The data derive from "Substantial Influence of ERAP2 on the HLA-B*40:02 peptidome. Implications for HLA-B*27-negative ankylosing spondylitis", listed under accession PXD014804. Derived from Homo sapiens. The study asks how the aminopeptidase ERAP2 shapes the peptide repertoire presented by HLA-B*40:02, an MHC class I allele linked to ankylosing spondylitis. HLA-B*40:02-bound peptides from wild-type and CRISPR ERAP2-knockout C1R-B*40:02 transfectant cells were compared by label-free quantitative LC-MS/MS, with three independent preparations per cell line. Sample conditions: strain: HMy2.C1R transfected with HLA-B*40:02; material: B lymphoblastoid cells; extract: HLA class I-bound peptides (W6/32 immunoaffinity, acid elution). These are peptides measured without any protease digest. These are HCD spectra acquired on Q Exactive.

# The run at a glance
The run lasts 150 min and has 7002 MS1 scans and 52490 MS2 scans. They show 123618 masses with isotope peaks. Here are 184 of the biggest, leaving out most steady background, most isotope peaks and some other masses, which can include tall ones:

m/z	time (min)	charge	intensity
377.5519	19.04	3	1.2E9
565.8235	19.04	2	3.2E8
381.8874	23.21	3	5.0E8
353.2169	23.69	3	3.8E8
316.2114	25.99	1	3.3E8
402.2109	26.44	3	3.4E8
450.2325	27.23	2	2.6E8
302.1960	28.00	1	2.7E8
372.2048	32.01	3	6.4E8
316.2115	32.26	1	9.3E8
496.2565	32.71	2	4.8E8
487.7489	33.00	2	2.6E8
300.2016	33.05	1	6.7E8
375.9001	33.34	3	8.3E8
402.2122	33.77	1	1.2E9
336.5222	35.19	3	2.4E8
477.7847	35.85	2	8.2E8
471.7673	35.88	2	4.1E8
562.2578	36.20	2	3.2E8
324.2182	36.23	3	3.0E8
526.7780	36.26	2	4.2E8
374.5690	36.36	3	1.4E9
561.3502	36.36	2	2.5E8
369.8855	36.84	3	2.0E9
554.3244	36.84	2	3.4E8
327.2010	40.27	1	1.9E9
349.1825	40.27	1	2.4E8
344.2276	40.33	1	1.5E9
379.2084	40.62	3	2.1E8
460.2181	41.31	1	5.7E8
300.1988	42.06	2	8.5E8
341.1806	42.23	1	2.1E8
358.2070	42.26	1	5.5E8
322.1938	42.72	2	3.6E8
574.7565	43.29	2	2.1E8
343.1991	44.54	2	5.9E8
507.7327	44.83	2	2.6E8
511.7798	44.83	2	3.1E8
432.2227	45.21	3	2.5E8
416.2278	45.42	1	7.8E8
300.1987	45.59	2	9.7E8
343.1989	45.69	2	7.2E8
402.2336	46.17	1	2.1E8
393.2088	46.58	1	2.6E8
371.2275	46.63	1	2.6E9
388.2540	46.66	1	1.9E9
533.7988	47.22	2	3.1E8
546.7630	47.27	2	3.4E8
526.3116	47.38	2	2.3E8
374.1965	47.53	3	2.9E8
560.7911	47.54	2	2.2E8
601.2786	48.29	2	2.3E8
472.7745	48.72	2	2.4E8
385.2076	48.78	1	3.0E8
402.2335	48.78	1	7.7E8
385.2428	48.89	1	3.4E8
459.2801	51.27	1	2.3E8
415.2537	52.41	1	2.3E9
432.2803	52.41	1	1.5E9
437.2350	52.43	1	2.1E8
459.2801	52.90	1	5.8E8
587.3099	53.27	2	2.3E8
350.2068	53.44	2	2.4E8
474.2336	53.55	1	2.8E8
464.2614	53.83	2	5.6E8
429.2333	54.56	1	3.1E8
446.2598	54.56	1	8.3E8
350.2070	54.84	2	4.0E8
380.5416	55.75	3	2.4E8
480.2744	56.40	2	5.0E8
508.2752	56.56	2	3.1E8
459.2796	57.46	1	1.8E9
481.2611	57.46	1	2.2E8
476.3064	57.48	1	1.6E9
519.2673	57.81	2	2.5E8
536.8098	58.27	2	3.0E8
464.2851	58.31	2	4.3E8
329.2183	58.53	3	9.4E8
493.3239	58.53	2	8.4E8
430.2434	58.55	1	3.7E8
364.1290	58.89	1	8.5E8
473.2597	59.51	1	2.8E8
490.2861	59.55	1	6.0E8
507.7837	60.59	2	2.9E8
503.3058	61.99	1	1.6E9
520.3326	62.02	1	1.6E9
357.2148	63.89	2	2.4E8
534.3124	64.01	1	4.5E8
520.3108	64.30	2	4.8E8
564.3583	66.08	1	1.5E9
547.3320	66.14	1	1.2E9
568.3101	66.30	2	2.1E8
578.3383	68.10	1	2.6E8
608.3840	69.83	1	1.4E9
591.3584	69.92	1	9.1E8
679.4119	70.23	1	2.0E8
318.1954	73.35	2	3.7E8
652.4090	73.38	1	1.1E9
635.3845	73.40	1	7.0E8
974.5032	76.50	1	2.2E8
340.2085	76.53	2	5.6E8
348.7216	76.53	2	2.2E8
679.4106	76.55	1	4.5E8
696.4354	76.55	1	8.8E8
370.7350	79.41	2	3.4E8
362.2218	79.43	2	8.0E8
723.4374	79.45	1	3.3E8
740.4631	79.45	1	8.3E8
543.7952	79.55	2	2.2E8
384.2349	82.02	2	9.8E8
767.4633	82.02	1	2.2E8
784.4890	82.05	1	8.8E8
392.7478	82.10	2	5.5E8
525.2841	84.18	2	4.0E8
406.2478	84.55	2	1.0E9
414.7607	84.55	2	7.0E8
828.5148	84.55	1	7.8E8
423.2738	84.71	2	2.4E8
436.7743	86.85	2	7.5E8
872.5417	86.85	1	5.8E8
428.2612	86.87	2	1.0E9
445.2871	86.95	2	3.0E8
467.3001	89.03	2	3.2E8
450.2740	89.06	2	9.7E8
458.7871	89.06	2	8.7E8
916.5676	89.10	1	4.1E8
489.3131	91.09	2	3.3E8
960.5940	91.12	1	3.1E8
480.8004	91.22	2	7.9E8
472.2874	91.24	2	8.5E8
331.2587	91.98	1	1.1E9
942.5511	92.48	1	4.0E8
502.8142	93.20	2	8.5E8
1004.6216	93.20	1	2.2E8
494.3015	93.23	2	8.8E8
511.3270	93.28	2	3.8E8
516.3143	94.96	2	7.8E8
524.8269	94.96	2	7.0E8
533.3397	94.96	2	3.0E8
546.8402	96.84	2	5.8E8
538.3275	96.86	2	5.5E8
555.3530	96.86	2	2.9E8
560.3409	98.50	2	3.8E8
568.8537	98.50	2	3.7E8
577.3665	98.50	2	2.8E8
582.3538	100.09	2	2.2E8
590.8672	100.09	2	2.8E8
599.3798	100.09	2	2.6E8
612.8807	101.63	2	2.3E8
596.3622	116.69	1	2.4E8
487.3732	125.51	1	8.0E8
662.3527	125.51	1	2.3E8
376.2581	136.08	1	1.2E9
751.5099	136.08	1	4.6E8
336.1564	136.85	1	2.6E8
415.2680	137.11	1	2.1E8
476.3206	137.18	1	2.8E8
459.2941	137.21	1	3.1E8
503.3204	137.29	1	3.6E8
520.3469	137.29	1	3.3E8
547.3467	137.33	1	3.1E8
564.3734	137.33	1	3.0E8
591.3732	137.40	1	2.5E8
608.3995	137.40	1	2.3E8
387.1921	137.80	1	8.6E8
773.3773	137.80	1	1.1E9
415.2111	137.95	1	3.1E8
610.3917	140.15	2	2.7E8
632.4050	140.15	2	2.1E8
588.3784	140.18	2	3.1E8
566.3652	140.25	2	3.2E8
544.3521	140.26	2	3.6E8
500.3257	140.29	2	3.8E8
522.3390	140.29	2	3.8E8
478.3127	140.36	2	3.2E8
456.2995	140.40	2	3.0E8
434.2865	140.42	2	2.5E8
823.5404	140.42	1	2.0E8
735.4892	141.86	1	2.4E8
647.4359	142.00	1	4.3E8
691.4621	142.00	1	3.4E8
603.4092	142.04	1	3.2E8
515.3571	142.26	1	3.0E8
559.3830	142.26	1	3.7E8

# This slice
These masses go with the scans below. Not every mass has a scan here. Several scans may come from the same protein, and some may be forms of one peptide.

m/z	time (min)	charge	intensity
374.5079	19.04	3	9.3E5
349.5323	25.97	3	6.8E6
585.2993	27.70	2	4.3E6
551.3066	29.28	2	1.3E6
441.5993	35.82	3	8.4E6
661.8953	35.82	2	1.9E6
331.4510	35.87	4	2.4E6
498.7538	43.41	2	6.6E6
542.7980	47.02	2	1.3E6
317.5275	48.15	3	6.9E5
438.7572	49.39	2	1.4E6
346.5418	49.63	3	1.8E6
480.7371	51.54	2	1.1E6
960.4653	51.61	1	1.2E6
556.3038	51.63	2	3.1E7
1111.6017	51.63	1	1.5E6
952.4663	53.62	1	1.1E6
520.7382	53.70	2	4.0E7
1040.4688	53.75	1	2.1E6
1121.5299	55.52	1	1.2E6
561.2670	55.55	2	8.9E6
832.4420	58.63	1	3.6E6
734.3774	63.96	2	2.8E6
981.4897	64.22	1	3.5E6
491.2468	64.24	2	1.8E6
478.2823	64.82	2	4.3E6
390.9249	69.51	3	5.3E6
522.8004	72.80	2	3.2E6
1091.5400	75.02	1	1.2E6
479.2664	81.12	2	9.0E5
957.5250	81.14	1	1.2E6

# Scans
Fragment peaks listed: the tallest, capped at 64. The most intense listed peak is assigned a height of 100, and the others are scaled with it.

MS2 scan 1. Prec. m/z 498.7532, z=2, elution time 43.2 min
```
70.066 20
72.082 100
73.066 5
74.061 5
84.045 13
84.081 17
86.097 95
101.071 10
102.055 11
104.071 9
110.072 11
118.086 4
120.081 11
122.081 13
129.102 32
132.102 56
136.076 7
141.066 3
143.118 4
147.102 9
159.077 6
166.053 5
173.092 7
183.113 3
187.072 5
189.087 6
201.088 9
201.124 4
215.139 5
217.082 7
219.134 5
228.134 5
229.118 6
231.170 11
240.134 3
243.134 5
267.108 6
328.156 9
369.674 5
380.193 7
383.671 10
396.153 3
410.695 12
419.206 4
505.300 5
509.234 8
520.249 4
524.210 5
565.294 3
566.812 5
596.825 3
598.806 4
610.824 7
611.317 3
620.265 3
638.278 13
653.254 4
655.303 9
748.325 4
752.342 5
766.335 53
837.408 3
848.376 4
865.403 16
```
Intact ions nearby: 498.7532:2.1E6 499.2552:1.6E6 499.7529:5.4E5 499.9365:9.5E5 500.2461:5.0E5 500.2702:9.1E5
Annotation:
132.102,y1 +L
231.170,y2 +V
243.134,b2 +LE
380.193,b3 +H
509.234,b4 +E
638.278,b5 +E
766.335,b6 +Q
383.671,b6^2+
865.403,b7 +V
620.265,b5-18
748.325,b6-18
848.376,b7-17
215.139,a2
837.408,a7
228.134,int. QV
267.108,int. EH
396.153,int. EHE
524.210,int. HEEQ
72.082,imm(V)
84.045,imm(E-18)
86.097,imm(L/I)
101.071,imm(Q)
102.055,imm(E)
110.072,imm(H)
Sequence: LEHEEQVL, 99%
Source protein: Nuclear pore complex protein Nup133 (NUP133, Q8WUM0)

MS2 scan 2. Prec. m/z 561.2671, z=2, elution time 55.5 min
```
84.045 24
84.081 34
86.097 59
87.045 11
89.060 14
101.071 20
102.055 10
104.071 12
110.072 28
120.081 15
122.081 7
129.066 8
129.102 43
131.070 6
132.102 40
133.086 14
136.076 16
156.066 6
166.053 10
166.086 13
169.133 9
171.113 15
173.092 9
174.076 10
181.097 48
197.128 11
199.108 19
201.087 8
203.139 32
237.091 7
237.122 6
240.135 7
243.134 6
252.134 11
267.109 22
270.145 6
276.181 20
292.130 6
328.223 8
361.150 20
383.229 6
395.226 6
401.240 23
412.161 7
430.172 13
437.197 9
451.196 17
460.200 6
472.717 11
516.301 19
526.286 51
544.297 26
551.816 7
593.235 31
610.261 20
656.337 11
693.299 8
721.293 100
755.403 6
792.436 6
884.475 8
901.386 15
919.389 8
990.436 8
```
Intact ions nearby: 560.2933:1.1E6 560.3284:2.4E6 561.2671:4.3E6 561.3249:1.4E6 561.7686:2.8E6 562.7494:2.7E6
Annotation:
132.102,y1 +L
203.139,y2 +A
401.240,y4 +PT
267.109,b2 +HE
430.172,b3 +Y
593.235,b4 +Y
721.293,b5 +Q
361.150,b5^2+
919.389,b7 +PT
460.200,b7^2+
990.436,b8 +A
383.229,y4-18
412.161,b3-18
901.386,b7-18
451.196,b7-18^2+
693.299,a5
171.113,int. PT-28
173.092,int. TA
181.097,int. PT-18
199.108,int. PT
252.134,int. PTA-18
270.145,int. PTA
292.130,int. YQ
84.045,imm(E-18)
86.097,imm(L/I)
101.071,imm(Q)
102.055,imm(E)
110.072,imm(H)
136.076,imm(Y)
Sequence: HEYYQPTAL, 99%
Source protein: Pleckstrin homology domain-containing family M member 1 (PLEKHM1, Q9Y4G2)

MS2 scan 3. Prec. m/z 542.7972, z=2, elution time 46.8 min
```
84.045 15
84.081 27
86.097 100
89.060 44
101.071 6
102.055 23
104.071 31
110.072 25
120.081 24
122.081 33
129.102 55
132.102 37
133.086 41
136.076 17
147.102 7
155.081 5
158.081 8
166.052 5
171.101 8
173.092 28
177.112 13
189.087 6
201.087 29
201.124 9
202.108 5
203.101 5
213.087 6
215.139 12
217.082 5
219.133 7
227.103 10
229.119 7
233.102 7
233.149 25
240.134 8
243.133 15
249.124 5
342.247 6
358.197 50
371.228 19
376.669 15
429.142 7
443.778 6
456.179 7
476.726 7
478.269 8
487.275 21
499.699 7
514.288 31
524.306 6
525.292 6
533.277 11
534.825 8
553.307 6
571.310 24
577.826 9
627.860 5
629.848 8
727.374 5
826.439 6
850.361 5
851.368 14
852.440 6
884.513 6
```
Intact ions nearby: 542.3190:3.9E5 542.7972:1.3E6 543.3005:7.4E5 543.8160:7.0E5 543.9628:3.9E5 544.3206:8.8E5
Annotation:
132.102,y1 +L
233.149,y2 +T
514.288,y5 +PPS
884.513,y8 +EKI
201.087,b2 +AE
571.310,b5 +EKI
852.440,b8 +PPS
215.139,y2-18
173.092,a2
371.228,int. EKI
84.045,imm(E-18)
84.081,imm(K-17)
86.097,imm(L/I)
102.055,imm(E)
Sequence: AEEKIPPSTL, 90%
Source protein: Sterol regulatory element-binding protein 2 (SREBF2, Q12772)

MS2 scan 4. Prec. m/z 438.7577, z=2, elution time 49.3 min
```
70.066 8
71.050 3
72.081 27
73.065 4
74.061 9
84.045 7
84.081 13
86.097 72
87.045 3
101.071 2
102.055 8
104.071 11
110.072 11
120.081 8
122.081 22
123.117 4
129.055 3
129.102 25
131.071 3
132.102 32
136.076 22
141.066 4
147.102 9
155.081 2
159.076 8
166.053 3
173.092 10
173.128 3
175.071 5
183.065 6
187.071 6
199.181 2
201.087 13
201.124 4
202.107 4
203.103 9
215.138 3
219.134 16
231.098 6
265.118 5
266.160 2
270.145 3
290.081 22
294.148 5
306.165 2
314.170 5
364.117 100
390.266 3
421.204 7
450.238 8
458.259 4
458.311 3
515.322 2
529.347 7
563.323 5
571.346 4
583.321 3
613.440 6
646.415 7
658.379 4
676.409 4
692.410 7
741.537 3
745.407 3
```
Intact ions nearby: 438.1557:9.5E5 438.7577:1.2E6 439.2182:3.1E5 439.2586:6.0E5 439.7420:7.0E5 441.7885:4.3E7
Annotation:
132.102,y1 +L
219.134,y2 +S
306.165,y3 +S
646.415,y6 +KVI
231.098,b2 +TE
458.259,b4 +KV
571.346,b5 +I
658.379,b6 +S
745.407,b7 +S
201.124,y2-18
74.061,a1
203.103,a2
72.081,imm(V)
84.045,imm(E-18)
84.081,imm(K-17)
86.097,imm(L/I)
102.055,imm(E)
Sequence: TEKVISSL, 98%
Source protein: Kinesin-like protein KIF15 (KIF15, Q9NS87)

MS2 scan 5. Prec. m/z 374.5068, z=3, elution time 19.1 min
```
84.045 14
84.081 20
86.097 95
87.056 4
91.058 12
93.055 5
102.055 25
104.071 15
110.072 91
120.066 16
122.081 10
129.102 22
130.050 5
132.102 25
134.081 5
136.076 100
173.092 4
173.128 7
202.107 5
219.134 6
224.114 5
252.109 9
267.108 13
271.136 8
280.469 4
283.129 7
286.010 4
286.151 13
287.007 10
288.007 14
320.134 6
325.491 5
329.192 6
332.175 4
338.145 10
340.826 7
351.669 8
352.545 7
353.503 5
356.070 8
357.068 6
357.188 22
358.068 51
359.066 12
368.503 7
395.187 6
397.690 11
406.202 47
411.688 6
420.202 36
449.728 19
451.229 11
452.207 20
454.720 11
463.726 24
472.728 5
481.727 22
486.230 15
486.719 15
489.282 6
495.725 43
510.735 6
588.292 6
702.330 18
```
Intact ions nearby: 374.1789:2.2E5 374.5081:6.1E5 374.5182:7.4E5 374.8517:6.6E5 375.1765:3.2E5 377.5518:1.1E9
Annotation:
120.066,y1 +T
283.129,y2 +Y
267.108,b2 +HE
338.145,b3 +A
451.229,b4 +L
588.292,b5 +H
702.330,b6 +N
351.669,b6^2+
420.202,b7^2+ +H
102.055,y1-18
320.134,b3-18
411.688,b7-17^2+
368.503,p-18^3+
224.114,int. HN-28
252.109,int. HN
84.045,imm(E-18)
86.097,imm(L/I)
87.056,imm(N)
110.072,imm(H)
136.076,imm(Y)
Sequence: HEALHNHYT, 90%
Source protein: Immunoglobulin heavy constant gamma 2 (IGHG2, P01859) (or a close relative)

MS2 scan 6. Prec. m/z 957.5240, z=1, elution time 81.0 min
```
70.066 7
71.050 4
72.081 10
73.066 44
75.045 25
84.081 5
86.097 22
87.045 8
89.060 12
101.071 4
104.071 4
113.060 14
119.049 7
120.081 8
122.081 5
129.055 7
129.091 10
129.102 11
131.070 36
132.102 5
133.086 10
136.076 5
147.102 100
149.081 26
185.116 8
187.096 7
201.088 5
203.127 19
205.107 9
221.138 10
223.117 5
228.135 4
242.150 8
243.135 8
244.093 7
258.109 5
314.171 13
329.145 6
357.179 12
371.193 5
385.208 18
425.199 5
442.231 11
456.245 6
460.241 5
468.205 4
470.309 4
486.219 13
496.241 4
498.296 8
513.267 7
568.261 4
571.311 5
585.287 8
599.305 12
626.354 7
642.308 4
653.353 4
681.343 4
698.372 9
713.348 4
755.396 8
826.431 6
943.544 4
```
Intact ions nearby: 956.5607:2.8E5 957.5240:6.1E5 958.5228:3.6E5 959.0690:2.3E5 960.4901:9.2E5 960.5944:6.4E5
Annotation:
132.102,y1 +I
460.241,y4 +QEA
201.088,b2 +AE
314.171,b3 +L
385.208,b4 +A
498.296,b5 +L
626.354,b6 +Q
755.396,b7 +E
826.431,b8 +A
442.231,y4-18
86.097,imm(L/I)
101.071,imm(Q)
Sequence: AELALQEAI, 99%
Source protein: Anaphase-promoting complex subunit 5 (ANAPC5, Q9UJX4)

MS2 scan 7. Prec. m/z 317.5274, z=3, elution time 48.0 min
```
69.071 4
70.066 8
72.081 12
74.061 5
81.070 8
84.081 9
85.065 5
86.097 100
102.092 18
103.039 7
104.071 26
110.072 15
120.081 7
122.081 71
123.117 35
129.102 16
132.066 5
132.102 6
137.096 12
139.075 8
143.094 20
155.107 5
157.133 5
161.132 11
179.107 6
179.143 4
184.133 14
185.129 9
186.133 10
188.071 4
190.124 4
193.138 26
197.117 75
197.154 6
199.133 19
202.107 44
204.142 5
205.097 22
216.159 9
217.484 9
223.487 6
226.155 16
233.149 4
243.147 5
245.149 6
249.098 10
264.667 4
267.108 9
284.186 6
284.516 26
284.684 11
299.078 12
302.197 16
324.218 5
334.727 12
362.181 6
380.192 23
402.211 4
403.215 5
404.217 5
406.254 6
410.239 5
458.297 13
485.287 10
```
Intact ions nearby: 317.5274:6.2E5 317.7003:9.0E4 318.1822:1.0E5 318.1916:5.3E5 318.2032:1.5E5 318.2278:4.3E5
Annotation:
132.102,y1 +L
233.149,y2 +T
458.297,y4 +PK
380.192,b3 +LEH
410.239,b7^2+
362.181,b3-18
70.066,imm(P)
74.061,imm(T)
84.081,imm(K-17)
86.097,imm(L/I)
110.072,imm(H)
Sequence: LEHIPKTL, 95%
Source protein: SUN domain-containing protein 1 (SUN1, O94901)

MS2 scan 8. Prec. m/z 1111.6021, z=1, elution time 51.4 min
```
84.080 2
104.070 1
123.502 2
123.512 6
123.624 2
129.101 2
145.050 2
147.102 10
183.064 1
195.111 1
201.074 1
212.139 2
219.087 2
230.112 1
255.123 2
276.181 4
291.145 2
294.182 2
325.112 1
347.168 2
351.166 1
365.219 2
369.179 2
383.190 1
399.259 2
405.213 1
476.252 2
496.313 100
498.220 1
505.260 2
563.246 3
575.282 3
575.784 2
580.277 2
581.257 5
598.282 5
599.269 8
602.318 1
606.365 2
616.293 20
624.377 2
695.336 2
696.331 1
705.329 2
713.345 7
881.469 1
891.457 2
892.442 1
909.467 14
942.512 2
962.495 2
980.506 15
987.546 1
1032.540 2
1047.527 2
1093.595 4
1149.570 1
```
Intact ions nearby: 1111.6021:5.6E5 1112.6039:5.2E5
Annotation:
399.259,y4
496.313,y5 +P
624.377,y6 +Q
616.293,b5
713.345,b6 +P
909.467,b8 +PV
980.506,b9 +A
598.282,b5-18
599.269,b5-17
695.336,b6-18
891.457,b8-18
892.442,b8-17
962.495,b9-18
881.469,a8
1093.595,p-18
195.111,int. PP
230.112,int. TQ
294.182,int. PPV
365.219,int. PPVA
84.080,imm(K-17)
Sequence: KEETQPPVAL, 99%
Source protein: SERPINE1 mRNA-binding protein 1 (SERBP1, Q8NC51)

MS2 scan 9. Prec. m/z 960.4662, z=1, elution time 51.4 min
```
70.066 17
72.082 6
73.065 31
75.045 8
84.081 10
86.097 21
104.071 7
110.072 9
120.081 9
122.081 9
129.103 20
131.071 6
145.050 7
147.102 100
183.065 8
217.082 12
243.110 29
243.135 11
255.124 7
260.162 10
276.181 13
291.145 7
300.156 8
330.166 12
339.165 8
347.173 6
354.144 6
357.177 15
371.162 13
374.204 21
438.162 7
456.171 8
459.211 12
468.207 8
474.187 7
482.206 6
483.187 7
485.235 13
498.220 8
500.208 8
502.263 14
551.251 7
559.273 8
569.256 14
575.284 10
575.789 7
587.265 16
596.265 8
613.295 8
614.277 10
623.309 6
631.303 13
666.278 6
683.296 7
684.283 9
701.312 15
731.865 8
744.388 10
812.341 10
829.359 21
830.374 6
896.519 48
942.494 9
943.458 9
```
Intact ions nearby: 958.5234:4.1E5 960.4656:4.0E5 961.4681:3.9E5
Annotation:
260.162,y2 +QL
374.204,y3 +N
502.263,y5 +GA
631.303,y6 +E
744.388,y7 +I
217.082,b2 +SE
330.166,b3 +I
459.211,b4 +E
587.265,b6 +GA
701.312,b7 +N
829.359,b8 +Q
485.235,y5-17
613.295,y6-18
614.277,y6-17
498.220,b5-18
569.256,b6-18
683.296,b7-18
684.283,b7-17
812.341,b8-17
559.273,a6
243.110,int. GAN
300.156,int. IEG
86.097,imm(L/I)
Sequence: SEIEGANQL, 95%
Source protein: Magnesium-dependent phosphatase 1 (MDP1, Q86V88)

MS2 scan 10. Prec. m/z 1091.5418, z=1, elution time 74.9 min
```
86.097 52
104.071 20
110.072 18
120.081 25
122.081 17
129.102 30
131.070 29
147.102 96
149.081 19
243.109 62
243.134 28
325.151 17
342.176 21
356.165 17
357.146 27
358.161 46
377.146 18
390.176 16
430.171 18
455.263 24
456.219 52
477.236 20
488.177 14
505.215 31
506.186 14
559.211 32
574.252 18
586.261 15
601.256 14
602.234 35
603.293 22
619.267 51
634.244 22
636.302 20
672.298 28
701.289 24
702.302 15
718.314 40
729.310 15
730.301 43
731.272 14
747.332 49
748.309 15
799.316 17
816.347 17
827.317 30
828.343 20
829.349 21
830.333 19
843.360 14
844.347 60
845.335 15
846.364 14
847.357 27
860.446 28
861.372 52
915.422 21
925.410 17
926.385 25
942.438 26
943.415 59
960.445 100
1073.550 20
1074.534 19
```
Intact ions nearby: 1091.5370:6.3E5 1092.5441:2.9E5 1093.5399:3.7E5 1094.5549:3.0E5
Annotation:
243.134,b2 +IE
358.161,b3 +D
619.267,b5 +FN
747.332,b6 +Q
861.372,b7 +N
960.445,b8 +V
455.263,y4-18
601.256,b5-18
729.310,b6-18
730.301,b6-17
843.360,b7-18
844.347,b7-17
942.438,b8-18
943.415,b8-17
342.176,int. QNV
377.146,int. DFN
390.176,int. FNQ
456.219,int. NQNV
506.186,int. EDFN
86.097,imm(L/I)
120.081,imm(F)
Sequence: IEDFNQNVL, 99%
Source protein: Sterol regulatory element-binding protein 2 (SREBF2, Q12772)

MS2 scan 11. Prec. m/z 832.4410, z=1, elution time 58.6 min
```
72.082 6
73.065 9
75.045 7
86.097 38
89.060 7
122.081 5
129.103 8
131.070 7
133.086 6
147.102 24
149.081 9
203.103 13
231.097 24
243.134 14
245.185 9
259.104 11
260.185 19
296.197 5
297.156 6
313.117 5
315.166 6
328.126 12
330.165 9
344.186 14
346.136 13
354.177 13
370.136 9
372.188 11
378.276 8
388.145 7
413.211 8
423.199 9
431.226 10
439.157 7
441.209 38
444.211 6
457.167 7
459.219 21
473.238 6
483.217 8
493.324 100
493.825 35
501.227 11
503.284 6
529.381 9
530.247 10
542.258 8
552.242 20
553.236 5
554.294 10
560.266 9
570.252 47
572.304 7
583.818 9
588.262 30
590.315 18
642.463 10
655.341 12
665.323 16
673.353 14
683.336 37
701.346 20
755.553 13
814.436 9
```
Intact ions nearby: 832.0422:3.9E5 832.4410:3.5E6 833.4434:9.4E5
Annotation:
245.185,y2 +IL
503.284,y6
590.315,y7 +S
243.134,b2 +LE
330.165,b3 +S
444.211,b5 +GG
501.227,b6 +G
588.262,b7 +S
701.346,b8 +I
572.304,y7-18
483.217,b6-18
570.252,b7-18
683.336,b8-18
473.238,a6
560.266,a7
673.353,a8
814.436,p-18
259.104,int. SGGG
315.166,int. GGSI
86.097,imm(L/I)
Sequence: LESGGGSIL, 99%
Source protein: SUN domain-containing protein 1 (SUN1, O94901)

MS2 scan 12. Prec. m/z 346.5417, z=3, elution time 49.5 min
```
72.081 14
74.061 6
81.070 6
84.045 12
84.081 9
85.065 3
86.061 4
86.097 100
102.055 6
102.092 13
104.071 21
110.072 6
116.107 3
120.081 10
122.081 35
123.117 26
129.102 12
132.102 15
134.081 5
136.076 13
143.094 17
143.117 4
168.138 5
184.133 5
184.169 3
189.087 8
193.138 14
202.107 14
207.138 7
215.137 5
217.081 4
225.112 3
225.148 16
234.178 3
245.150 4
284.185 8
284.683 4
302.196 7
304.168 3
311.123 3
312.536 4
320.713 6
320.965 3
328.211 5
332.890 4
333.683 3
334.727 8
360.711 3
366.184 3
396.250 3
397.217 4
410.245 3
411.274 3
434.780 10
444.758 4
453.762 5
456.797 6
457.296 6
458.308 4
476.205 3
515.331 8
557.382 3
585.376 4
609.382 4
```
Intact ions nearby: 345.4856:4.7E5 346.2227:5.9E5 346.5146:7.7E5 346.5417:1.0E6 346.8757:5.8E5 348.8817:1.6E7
Annotation:
132.102,y1 +I
304.168,b5^2+
360.711,b6^2+ +I
410.245,b7^2+ +V
453.762,b8^2+ +S
444.758,b8-18^2+
215.137,a2
72.081,imm(V)
84.045,imm(E-18)
86.097,imm(L/I)
102.055,imm(E)
110.072,imm(H)
Sequence: LEAHRIVSI, 65% or none of these, 35%
Source protein: Immediate early response gene 5 protein (IER5, Q5VY09), if the peptide is right

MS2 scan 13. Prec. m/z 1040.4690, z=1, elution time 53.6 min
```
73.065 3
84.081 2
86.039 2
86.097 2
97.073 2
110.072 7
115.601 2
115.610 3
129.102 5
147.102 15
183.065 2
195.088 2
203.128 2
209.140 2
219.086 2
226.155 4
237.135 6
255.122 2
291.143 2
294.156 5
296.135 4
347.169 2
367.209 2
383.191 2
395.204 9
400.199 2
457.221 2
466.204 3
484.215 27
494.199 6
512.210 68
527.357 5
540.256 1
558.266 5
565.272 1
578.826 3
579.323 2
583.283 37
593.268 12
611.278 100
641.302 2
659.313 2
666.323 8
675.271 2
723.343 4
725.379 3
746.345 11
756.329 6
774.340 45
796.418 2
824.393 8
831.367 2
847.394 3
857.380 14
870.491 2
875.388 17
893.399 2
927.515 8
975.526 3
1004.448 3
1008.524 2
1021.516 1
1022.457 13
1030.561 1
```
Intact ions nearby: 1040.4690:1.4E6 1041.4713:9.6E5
Annotation:
666.323,y5
723.343,y6 +G
824.393,y7 +T
512.210,b5
611.278,b6 +V
774.340,b7 +Y
875.388,b8 +T
494.199,b5-18
593.268,b6-18
756.329,b7-18
857.380,b8-18
484.215,a5
583.283,a6
746.345,a7
847.394,a8
1022.457,p-18
195.088,int. GH
209.140,int. HV-28
237.135,int. HV
294.156,int. GHV
296.135,int. TGH
395.204,int. TGHV
400.199,int. HVY
457.221,int. GHVY
110.072,imm(H)
Sequence: SETGHVYTF, 99%
Source protein: Serum response factor (SRF, P11831)

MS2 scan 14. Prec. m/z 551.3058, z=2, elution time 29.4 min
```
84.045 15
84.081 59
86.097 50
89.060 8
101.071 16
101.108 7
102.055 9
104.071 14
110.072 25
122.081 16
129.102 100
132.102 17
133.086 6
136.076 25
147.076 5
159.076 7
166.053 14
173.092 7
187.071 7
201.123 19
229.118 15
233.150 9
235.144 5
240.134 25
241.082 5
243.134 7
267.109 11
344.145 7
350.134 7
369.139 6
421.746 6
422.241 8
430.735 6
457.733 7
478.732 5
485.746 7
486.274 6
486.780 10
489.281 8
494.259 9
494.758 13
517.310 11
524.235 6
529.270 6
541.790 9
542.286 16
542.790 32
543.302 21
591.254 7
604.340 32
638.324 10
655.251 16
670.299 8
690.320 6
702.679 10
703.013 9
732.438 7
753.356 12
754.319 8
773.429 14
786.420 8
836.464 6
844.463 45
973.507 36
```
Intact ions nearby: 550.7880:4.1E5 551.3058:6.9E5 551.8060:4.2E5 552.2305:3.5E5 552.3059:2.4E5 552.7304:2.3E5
Annotation:
132.102,y1 +L
489.281,y4 +NRS
773.429,y7 +GNI
844.463,y8 +A
973.507,y9 +E
201.123,y2-18
240.134,b2-18
101.108,a1
542.790,p-17^2+
84.045,imm(E-18)
84.081,imm(K-17)
86.097,imm(L/I)
102.055,imm(E)
Sequence: KEAGNINRSL, 99%
Source protein: Kinesin-like protein KIF15 (KIF15, Q9NS87)

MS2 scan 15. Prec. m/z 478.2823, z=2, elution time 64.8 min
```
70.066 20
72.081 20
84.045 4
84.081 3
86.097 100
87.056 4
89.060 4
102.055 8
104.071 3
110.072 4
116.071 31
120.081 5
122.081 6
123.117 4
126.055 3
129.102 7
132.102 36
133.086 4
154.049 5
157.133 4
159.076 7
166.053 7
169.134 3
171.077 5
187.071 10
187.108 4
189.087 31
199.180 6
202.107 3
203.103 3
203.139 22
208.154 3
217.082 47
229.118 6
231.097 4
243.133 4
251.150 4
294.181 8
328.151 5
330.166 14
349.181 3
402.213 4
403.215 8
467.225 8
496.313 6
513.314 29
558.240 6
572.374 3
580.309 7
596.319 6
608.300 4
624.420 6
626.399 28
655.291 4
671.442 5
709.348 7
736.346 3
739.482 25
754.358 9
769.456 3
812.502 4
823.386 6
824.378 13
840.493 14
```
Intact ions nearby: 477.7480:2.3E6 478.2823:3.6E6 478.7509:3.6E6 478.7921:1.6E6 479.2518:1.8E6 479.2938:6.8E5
Annotation:
116.071,y1 +P
187.108,y2 +A
513.314,y5 +GRL
626.399,y6 +I
739.482,y7 +L
217.082,b2 +SE
330.166,b3 +L
769.456,b7
840.493,b8 +A
189.087,a2
812.502,a8
243.133,int. EL
70.066,imm(P)
84.045,imm(E-18)
86.097,imm(L/I)
102.055,imm(E)
Sequence: SELIGRLAP, 99%
Source protein: Origin recognition complex subunit 6 (ORC6, Q9Y5N6)
Further peaks fit a co-eluting peptide: TETEPPVAL (2+, m/z 478.75): y1 132.102, y2 203.139, b2 231.097, y5 496.313, b5 558.240, b6 655.291, b7 754.358

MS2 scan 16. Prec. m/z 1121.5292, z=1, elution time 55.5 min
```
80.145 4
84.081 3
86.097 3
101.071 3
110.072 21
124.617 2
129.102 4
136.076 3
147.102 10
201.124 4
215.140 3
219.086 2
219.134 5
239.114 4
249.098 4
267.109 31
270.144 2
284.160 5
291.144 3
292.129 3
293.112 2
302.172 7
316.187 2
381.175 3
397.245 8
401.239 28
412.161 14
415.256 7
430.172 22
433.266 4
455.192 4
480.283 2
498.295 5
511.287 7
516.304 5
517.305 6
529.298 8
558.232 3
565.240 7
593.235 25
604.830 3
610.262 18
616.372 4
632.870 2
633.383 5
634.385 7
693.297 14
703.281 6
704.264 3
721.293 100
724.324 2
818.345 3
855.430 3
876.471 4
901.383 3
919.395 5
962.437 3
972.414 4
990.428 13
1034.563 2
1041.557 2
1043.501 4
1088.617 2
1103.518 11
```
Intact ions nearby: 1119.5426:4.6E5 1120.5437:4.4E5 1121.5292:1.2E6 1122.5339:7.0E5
The same neutral mass as scan 2, in a different charge state and at about the same time. Recurring here: that scan's b2, b3, b4, b5, b7, b8 and y4.
Annotation:
401.239,y4
529.298,y5 +Q
855.430,y7 +YY
267.109,b2 +HE
430.172,b3 +Y
593.235,b4 +Y
721.293,b5 +Q
818.345,b6 +P
919.395,b7 +T
990.428,b8 +A
511.287,y5-18
703.281,b5-18
704.264,b5-17
901.383,b7-18
972.414,b8-18
239.114,a2
565.240,a4
693.297,a5
962.437,a8
1103.518,p-18
270.144,int. PTA
292.129,int. YQ
293.112,int. EY
455.192,int. YYQ
86.097,imm(L/I)
101.071,imm(Q)
110.072,imm(H)
136.076,imm(Y)
Sequence: HEYYQPTAL, 99%
Source protein: Pleckstrin homology domain-containing family M member 1 (PLEKHM1, Q9Y4G2)

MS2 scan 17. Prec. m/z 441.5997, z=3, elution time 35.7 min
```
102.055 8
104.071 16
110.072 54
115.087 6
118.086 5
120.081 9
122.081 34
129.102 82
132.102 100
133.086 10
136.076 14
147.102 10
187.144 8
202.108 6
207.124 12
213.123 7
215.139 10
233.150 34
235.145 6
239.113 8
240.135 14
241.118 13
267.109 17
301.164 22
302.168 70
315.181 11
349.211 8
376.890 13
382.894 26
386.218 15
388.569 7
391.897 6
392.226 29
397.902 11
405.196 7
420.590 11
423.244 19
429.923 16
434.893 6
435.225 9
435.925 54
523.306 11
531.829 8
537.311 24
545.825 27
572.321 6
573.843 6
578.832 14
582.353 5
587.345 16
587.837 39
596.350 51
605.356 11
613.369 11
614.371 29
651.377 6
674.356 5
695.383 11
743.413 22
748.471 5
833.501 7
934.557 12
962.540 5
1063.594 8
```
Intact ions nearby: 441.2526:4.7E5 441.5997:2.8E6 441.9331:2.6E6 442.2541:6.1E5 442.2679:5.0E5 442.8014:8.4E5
Annotation:
132.102,y1 +L
233.150,y2 +T
572.321,b4
545.825,b8^2+
596.350,b9^2+ +T
215.139,y2-18
240.135,b2-18
241.118,b2-17
537.311,b8-17^2+
587.345,b9-18^2+
587.837,b9-17^2+
435.925,p-17^3+
102.055,imm(E)
136.076,imm(Y)
Sequence: KEWKKKYVTL, 90%
Source protein: Arf-GAP with GTPase, ANK repeat and PH domain-containing protein 1 (AGAP1, Q9UPQ3) (or a close relative)

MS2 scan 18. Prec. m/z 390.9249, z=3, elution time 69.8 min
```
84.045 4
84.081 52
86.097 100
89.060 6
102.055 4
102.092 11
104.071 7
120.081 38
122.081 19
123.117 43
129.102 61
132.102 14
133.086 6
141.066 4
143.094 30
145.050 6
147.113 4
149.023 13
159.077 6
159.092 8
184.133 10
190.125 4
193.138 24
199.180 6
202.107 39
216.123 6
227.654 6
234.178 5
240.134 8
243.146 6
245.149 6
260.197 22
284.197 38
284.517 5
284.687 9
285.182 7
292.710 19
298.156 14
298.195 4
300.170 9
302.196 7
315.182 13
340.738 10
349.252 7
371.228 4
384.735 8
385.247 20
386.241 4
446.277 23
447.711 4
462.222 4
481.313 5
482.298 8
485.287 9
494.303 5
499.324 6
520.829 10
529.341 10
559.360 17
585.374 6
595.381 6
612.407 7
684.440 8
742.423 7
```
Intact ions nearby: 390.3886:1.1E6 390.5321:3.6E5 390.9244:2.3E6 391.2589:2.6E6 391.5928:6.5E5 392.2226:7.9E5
Annotation:
132.102,y1 +I
260.197,y2 +K
446.277,y3 +W
559.360,y4 +I
386.241,b3 +KEK
499.324,b4 +L
612.407,b5 +I
240.134,b2-18
481.313,b4-18
482.298,b4-17
595.381,b5-17
298.195,b5-17^2+
385.247,p-17^3+
371.228,int. EKL
84.045,imm(E-18)
84.081,imm(K-17)
86.097,imm(L/I)
102.055,imm(E)
159.092,imm(W)
Sequence: KEKLIIWKI, 99%
Source protein: Nuclear pore complex protein Nup133 (NUP133, Q8WUM0)

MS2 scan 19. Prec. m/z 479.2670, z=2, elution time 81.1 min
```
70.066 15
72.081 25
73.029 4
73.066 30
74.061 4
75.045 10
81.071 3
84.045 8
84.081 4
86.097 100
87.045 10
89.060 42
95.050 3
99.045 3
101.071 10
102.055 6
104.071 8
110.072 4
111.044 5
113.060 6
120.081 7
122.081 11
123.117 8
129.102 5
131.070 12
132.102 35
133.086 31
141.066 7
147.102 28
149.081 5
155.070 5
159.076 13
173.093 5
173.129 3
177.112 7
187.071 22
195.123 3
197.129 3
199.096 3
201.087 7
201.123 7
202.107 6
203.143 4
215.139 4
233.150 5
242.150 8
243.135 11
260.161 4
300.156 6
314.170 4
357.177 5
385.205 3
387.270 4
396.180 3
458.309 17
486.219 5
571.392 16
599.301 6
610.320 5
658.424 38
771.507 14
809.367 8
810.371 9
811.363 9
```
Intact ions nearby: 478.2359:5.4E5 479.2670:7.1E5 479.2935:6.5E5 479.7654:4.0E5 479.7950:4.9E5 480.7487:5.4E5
Annotation:
132.102,y1 +L
260.161,y2 +Q
243.135,b2 +LE
357.177,b3 +N
486.219,b4 +E
599.301,b5 +L
242.150,y2-18
215.139,a2
72.081,imm(V)
84.045,imm(E-18)
86.097,imm(L/I)
101.071,imm(Q)
102.055,imm(E)
Sequence: LENELVQL, 90% or AELALQEAI, 5%
More than one sequence is compatible with the scan.
Further peaks fit a co-eluting peptide: GELSLARVL (2+, m/z 479.29): b2 187.071, b3 300.156, y3 387.270, y4 458.309, y5 571.392, y6 658.424, y7 771.507

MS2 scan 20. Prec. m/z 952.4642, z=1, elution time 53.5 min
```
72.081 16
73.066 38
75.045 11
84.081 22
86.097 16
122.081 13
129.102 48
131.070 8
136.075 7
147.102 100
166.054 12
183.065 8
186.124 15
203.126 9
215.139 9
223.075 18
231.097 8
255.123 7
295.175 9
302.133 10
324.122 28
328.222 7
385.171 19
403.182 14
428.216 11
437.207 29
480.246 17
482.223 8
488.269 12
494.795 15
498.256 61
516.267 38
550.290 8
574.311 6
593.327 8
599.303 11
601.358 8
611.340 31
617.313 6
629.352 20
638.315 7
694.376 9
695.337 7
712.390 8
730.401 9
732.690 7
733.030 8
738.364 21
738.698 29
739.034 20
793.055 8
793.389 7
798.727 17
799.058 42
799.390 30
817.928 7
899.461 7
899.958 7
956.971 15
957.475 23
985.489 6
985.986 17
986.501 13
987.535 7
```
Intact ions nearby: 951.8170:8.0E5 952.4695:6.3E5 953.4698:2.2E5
Annotation:
166.054,y1 +M(+15.99)
223.075,y2 +G
324.122,y3 +T
437.207,y4 +I
550.290,y5 +L
231.097,b2 +TE
302.133,b3 +A
403.182,b4 +T
516.267,b5 +L
629.352,b6 +I
730.401,b7 +T
385.171,b4-18
498.256,b5-18
611.340,b6-18
712.390,b7-18
488.269,a5
601.358,a6
328.222,int. TLI
86.097,imm(L/I)
Sequence: TEATLITGM(+15.99), 99%
Source protein: Solute carrier organic anion transporter family member 4A1 (SLCO4A1, Q96BD0)

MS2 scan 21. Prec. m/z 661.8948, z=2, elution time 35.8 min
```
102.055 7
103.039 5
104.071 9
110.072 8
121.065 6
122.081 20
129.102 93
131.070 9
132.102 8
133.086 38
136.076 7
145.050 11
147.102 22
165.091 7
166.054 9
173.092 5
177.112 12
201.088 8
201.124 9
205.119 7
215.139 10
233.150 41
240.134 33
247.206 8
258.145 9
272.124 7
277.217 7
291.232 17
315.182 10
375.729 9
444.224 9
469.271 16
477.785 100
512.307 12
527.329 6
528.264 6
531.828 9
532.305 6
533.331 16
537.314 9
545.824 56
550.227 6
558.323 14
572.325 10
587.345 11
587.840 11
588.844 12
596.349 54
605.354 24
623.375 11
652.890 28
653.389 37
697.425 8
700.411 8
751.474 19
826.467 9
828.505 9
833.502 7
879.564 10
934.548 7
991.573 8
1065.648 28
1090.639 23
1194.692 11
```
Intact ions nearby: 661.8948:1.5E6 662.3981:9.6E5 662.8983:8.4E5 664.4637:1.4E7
Same neutral mass as scan 17, at another charge and at about the same time. Shared peaks include that scan's b4, b8^2+, b9^2+, y1 and y2.
Annotation:
132.102,y1 +L
233.150,y2 +T
623.375,y5 +KYV
751.474,y6 +K
879.564,y7 +K
1065.648,y8 +W
533.331,y8^2+
1194.692,y9 +E
258.145,b2 +KE
444.224,b3 +W
572.325,b4 +K
700.411,b5 +K
828.505,b6 +K
991.573,b7 +Y
1090.639,b8 +V
545.824,b8^2+
596.349,b9^2+ +T
215.139,y2-18
588.844,y9-18^2+
240.134,b2-18
537.314,b8-17^2+
587.345,b9-18^2+
587.840,b9-17^2+
652.890,p-18^2+
653.389,p-17^2+
201.124,int. VT
315.182,int. WK
102.055,imm(E)
136.076,imm(Y)
Sequence: KEWKKKYVTL, 99%
Source protein: Arf-GAP with GTPase, ANK repeat and PH domain-containing protein 1 (AGAP1, Q9UPQ3) (or a close relative)

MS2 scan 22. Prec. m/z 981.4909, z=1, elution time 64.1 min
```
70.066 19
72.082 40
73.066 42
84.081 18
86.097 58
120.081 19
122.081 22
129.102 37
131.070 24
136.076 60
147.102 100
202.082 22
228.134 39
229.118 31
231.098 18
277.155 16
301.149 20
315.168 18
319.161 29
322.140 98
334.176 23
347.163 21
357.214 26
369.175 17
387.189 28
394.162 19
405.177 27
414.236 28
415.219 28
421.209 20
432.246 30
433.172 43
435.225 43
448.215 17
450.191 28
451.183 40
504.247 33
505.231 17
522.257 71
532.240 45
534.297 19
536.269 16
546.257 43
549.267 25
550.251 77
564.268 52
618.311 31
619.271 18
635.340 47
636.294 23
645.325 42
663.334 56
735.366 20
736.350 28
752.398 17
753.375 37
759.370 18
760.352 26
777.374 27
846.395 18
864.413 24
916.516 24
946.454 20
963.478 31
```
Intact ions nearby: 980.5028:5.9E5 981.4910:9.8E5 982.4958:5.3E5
Annotation:
319.161,y3 +NSV
432.246,y4 +L
753.375,y7 +TGY
229.118,b2 +VE
387.189,b4 +TG
550.251,b5 +Y
663.334,b6 +L
777.374,b7 +N
864.413,b8 +S
301.149,y3-18
414.236,y4-18
415.219,y4-17
735.366,y7-18
736.350,y7-17
369.175,b4-18
532.240,b5-18
645.325,b6-18
759.370,b7-18
760.352,b7-17
846.395,b8-18
522.257,a5
635.340,a6
963.478,p-18
315.168,int. LNS
322.140,int. TGY
334.176,int. GYL
435.225,int. TGYL
451.183,int. ETGY
72.082,imm(V)
86.097,imm(L/I)
136.076,imm(Y)
Sequence: VETGYLNSV, 99%
Source protein: Protein transport protein Sec24A (SEC24A, O95486)

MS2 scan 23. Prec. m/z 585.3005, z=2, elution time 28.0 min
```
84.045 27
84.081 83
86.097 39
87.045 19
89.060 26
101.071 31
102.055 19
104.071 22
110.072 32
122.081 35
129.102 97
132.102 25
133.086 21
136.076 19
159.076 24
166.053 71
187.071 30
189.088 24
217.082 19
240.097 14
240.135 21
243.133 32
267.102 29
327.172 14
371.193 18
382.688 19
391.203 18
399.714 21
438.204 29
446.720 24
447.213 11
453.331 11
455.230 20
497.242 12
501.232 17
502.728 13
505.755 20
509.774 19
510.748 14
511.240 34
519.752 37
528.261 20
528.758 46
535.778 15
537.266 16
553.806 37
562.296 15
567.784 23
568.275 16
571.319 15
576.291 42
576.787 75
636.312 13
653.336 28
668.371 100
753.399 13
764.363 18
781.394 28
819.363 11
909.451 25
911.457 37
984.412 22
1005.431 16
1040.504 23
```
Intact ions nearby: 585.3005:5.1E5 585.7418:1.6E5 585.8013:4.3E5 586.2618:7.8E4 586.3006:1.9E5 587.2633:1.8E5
Annotation:
132.102,y1 +L
653.336,b5
327.172,b5^2+
781.394,b6 +Q
391.203,b6^2+
909.451,b7 +Q
455.230,b7^2+
519.752,b8^2+ +E
243.133,y2-18
371.193,y3-18
636.312,b5-17
764.363,b6-17
382.688,b6-17^2+
446.720,b7-17^2+
510.748,b8-18^2+
511.240,b8-17^2+
84.045,a1
753.399,a6
576.291,p-18^2+
576.787,p-17^2+
84.081,imm(K-17)
86.097,imm(L/I)
101.071,imm(Q)
102.055,imm(E)
Sequence: (-17.03)-QERKQQQEL, 95%
Source protein: Ribosomal RNA processing protein 36 homolog (RRP36, Q96EU6)

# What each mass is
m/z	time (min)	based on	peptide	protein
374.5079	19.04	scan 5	HEALHNHYT	IGHG2 (or a close relative)
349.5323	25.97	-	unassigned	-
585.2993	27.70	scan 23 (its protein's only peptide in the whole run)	(-17.03)-QERKQQQEL	RRP36 (rests on one peptide)
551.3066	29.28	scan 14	KEAGNINRSL	KIF15
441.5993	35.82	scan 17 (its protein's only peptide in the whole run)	KEWKKKYVTL	AGAP1 (or a close relative) (rests on one peptide)
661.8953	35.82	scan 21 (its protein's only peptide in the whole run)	KEWKKKYVTL	AGAP1 (or a close relative) (rests on one peptide)
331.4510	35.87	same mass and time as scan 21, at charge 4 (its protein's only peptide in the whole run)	KEWKKKYVTL	AGAP1 (or a close relative) (rests on one peptide)
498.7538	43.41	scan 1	LEHEEQVL	NUP133
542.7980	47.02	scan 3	AEEKIPPSTL	SREBF2
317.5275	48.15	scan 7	LEHIPKTL	SUN1
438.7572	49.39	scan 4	TEKVISSL	KIF15
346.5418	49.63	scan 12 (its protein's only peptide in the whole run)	LEAHRIVSI (uncertain)	IER5, if the peptide is right (rests on one peptide)
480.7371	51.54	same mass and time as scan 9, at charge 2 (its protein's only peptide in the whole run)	SEIEGANQL	MDP1 (rests on one peptide)
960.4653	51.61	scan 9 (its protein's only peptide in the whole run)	SEIEGANQL	MDP1 (rests on one peptide)
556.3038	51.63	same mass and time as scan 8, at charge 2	KEETQPPVAL	SERBP1
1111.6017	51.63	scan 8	KEETQPPVAL	SERBP1
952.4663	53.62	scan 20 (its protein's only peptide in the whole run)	TEATLITGM(+15.99)	SLCO4A1 (rests on one peptide)
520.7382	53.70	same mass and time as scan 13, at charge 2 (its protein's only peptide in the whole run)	SETGHVYTF	SRF (rests on one peptide)
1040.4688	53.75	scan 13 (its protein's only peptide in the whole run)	SETGHVYTF	SRF (rests on one peptide)
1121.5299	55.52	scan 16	HEYYQPTAL	PLEKHM1
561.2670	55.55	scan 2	HEYYQPTAL	PLEKHM1
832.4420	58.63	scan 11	LESGGGSIL	SUN1
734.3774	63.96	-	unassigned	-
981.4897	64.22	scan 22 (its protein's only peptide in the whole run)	VETGYLNSV	SEC24A (rests on one peptide)
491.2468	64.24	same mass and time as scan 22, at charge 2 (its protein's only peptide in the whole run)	VETGYLNSV	SEC24A (rests on one peptide)
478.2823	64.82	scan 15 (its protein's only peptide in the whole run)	SELIGRLAP	ORC6 (rests on one peptide)
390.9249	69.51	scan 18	KEKLIIWKI	NUP133
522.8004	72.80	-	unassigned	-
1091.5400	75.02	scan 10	IEDFNQNVL	SREBF2
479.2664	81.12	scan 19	LENELVQL	-
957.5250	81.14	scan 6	AELALQEAI	ANAPC5

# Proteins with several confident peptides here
- Scans 1 and 18: 2 peptides of Nuclear pore complex protein Nup133 (NUP133, Q8WUM0). These scans cover residues 120-128 and 704-711 of its 1156 residues.
- Scans 3 and 10: 2 peptides of Sterol regulatory element-binding protein 2 (SREBF2, Q12772). These scans cover residues 421-429 and 704-713 of its 1141 residues.
- Scans 4 and 14: 2 peptides of Kinesin-like protein KIF15 (KIF15, Q9NS87). These scans cover residues 283-292 and 966-973 of its 1388 residues.
- Scans 7 and 11: 2 peptides of SUN domain-containing protein 1 (SUN1, O94901). These scans cover residues 618-626 and 693-700 of its 785 residues.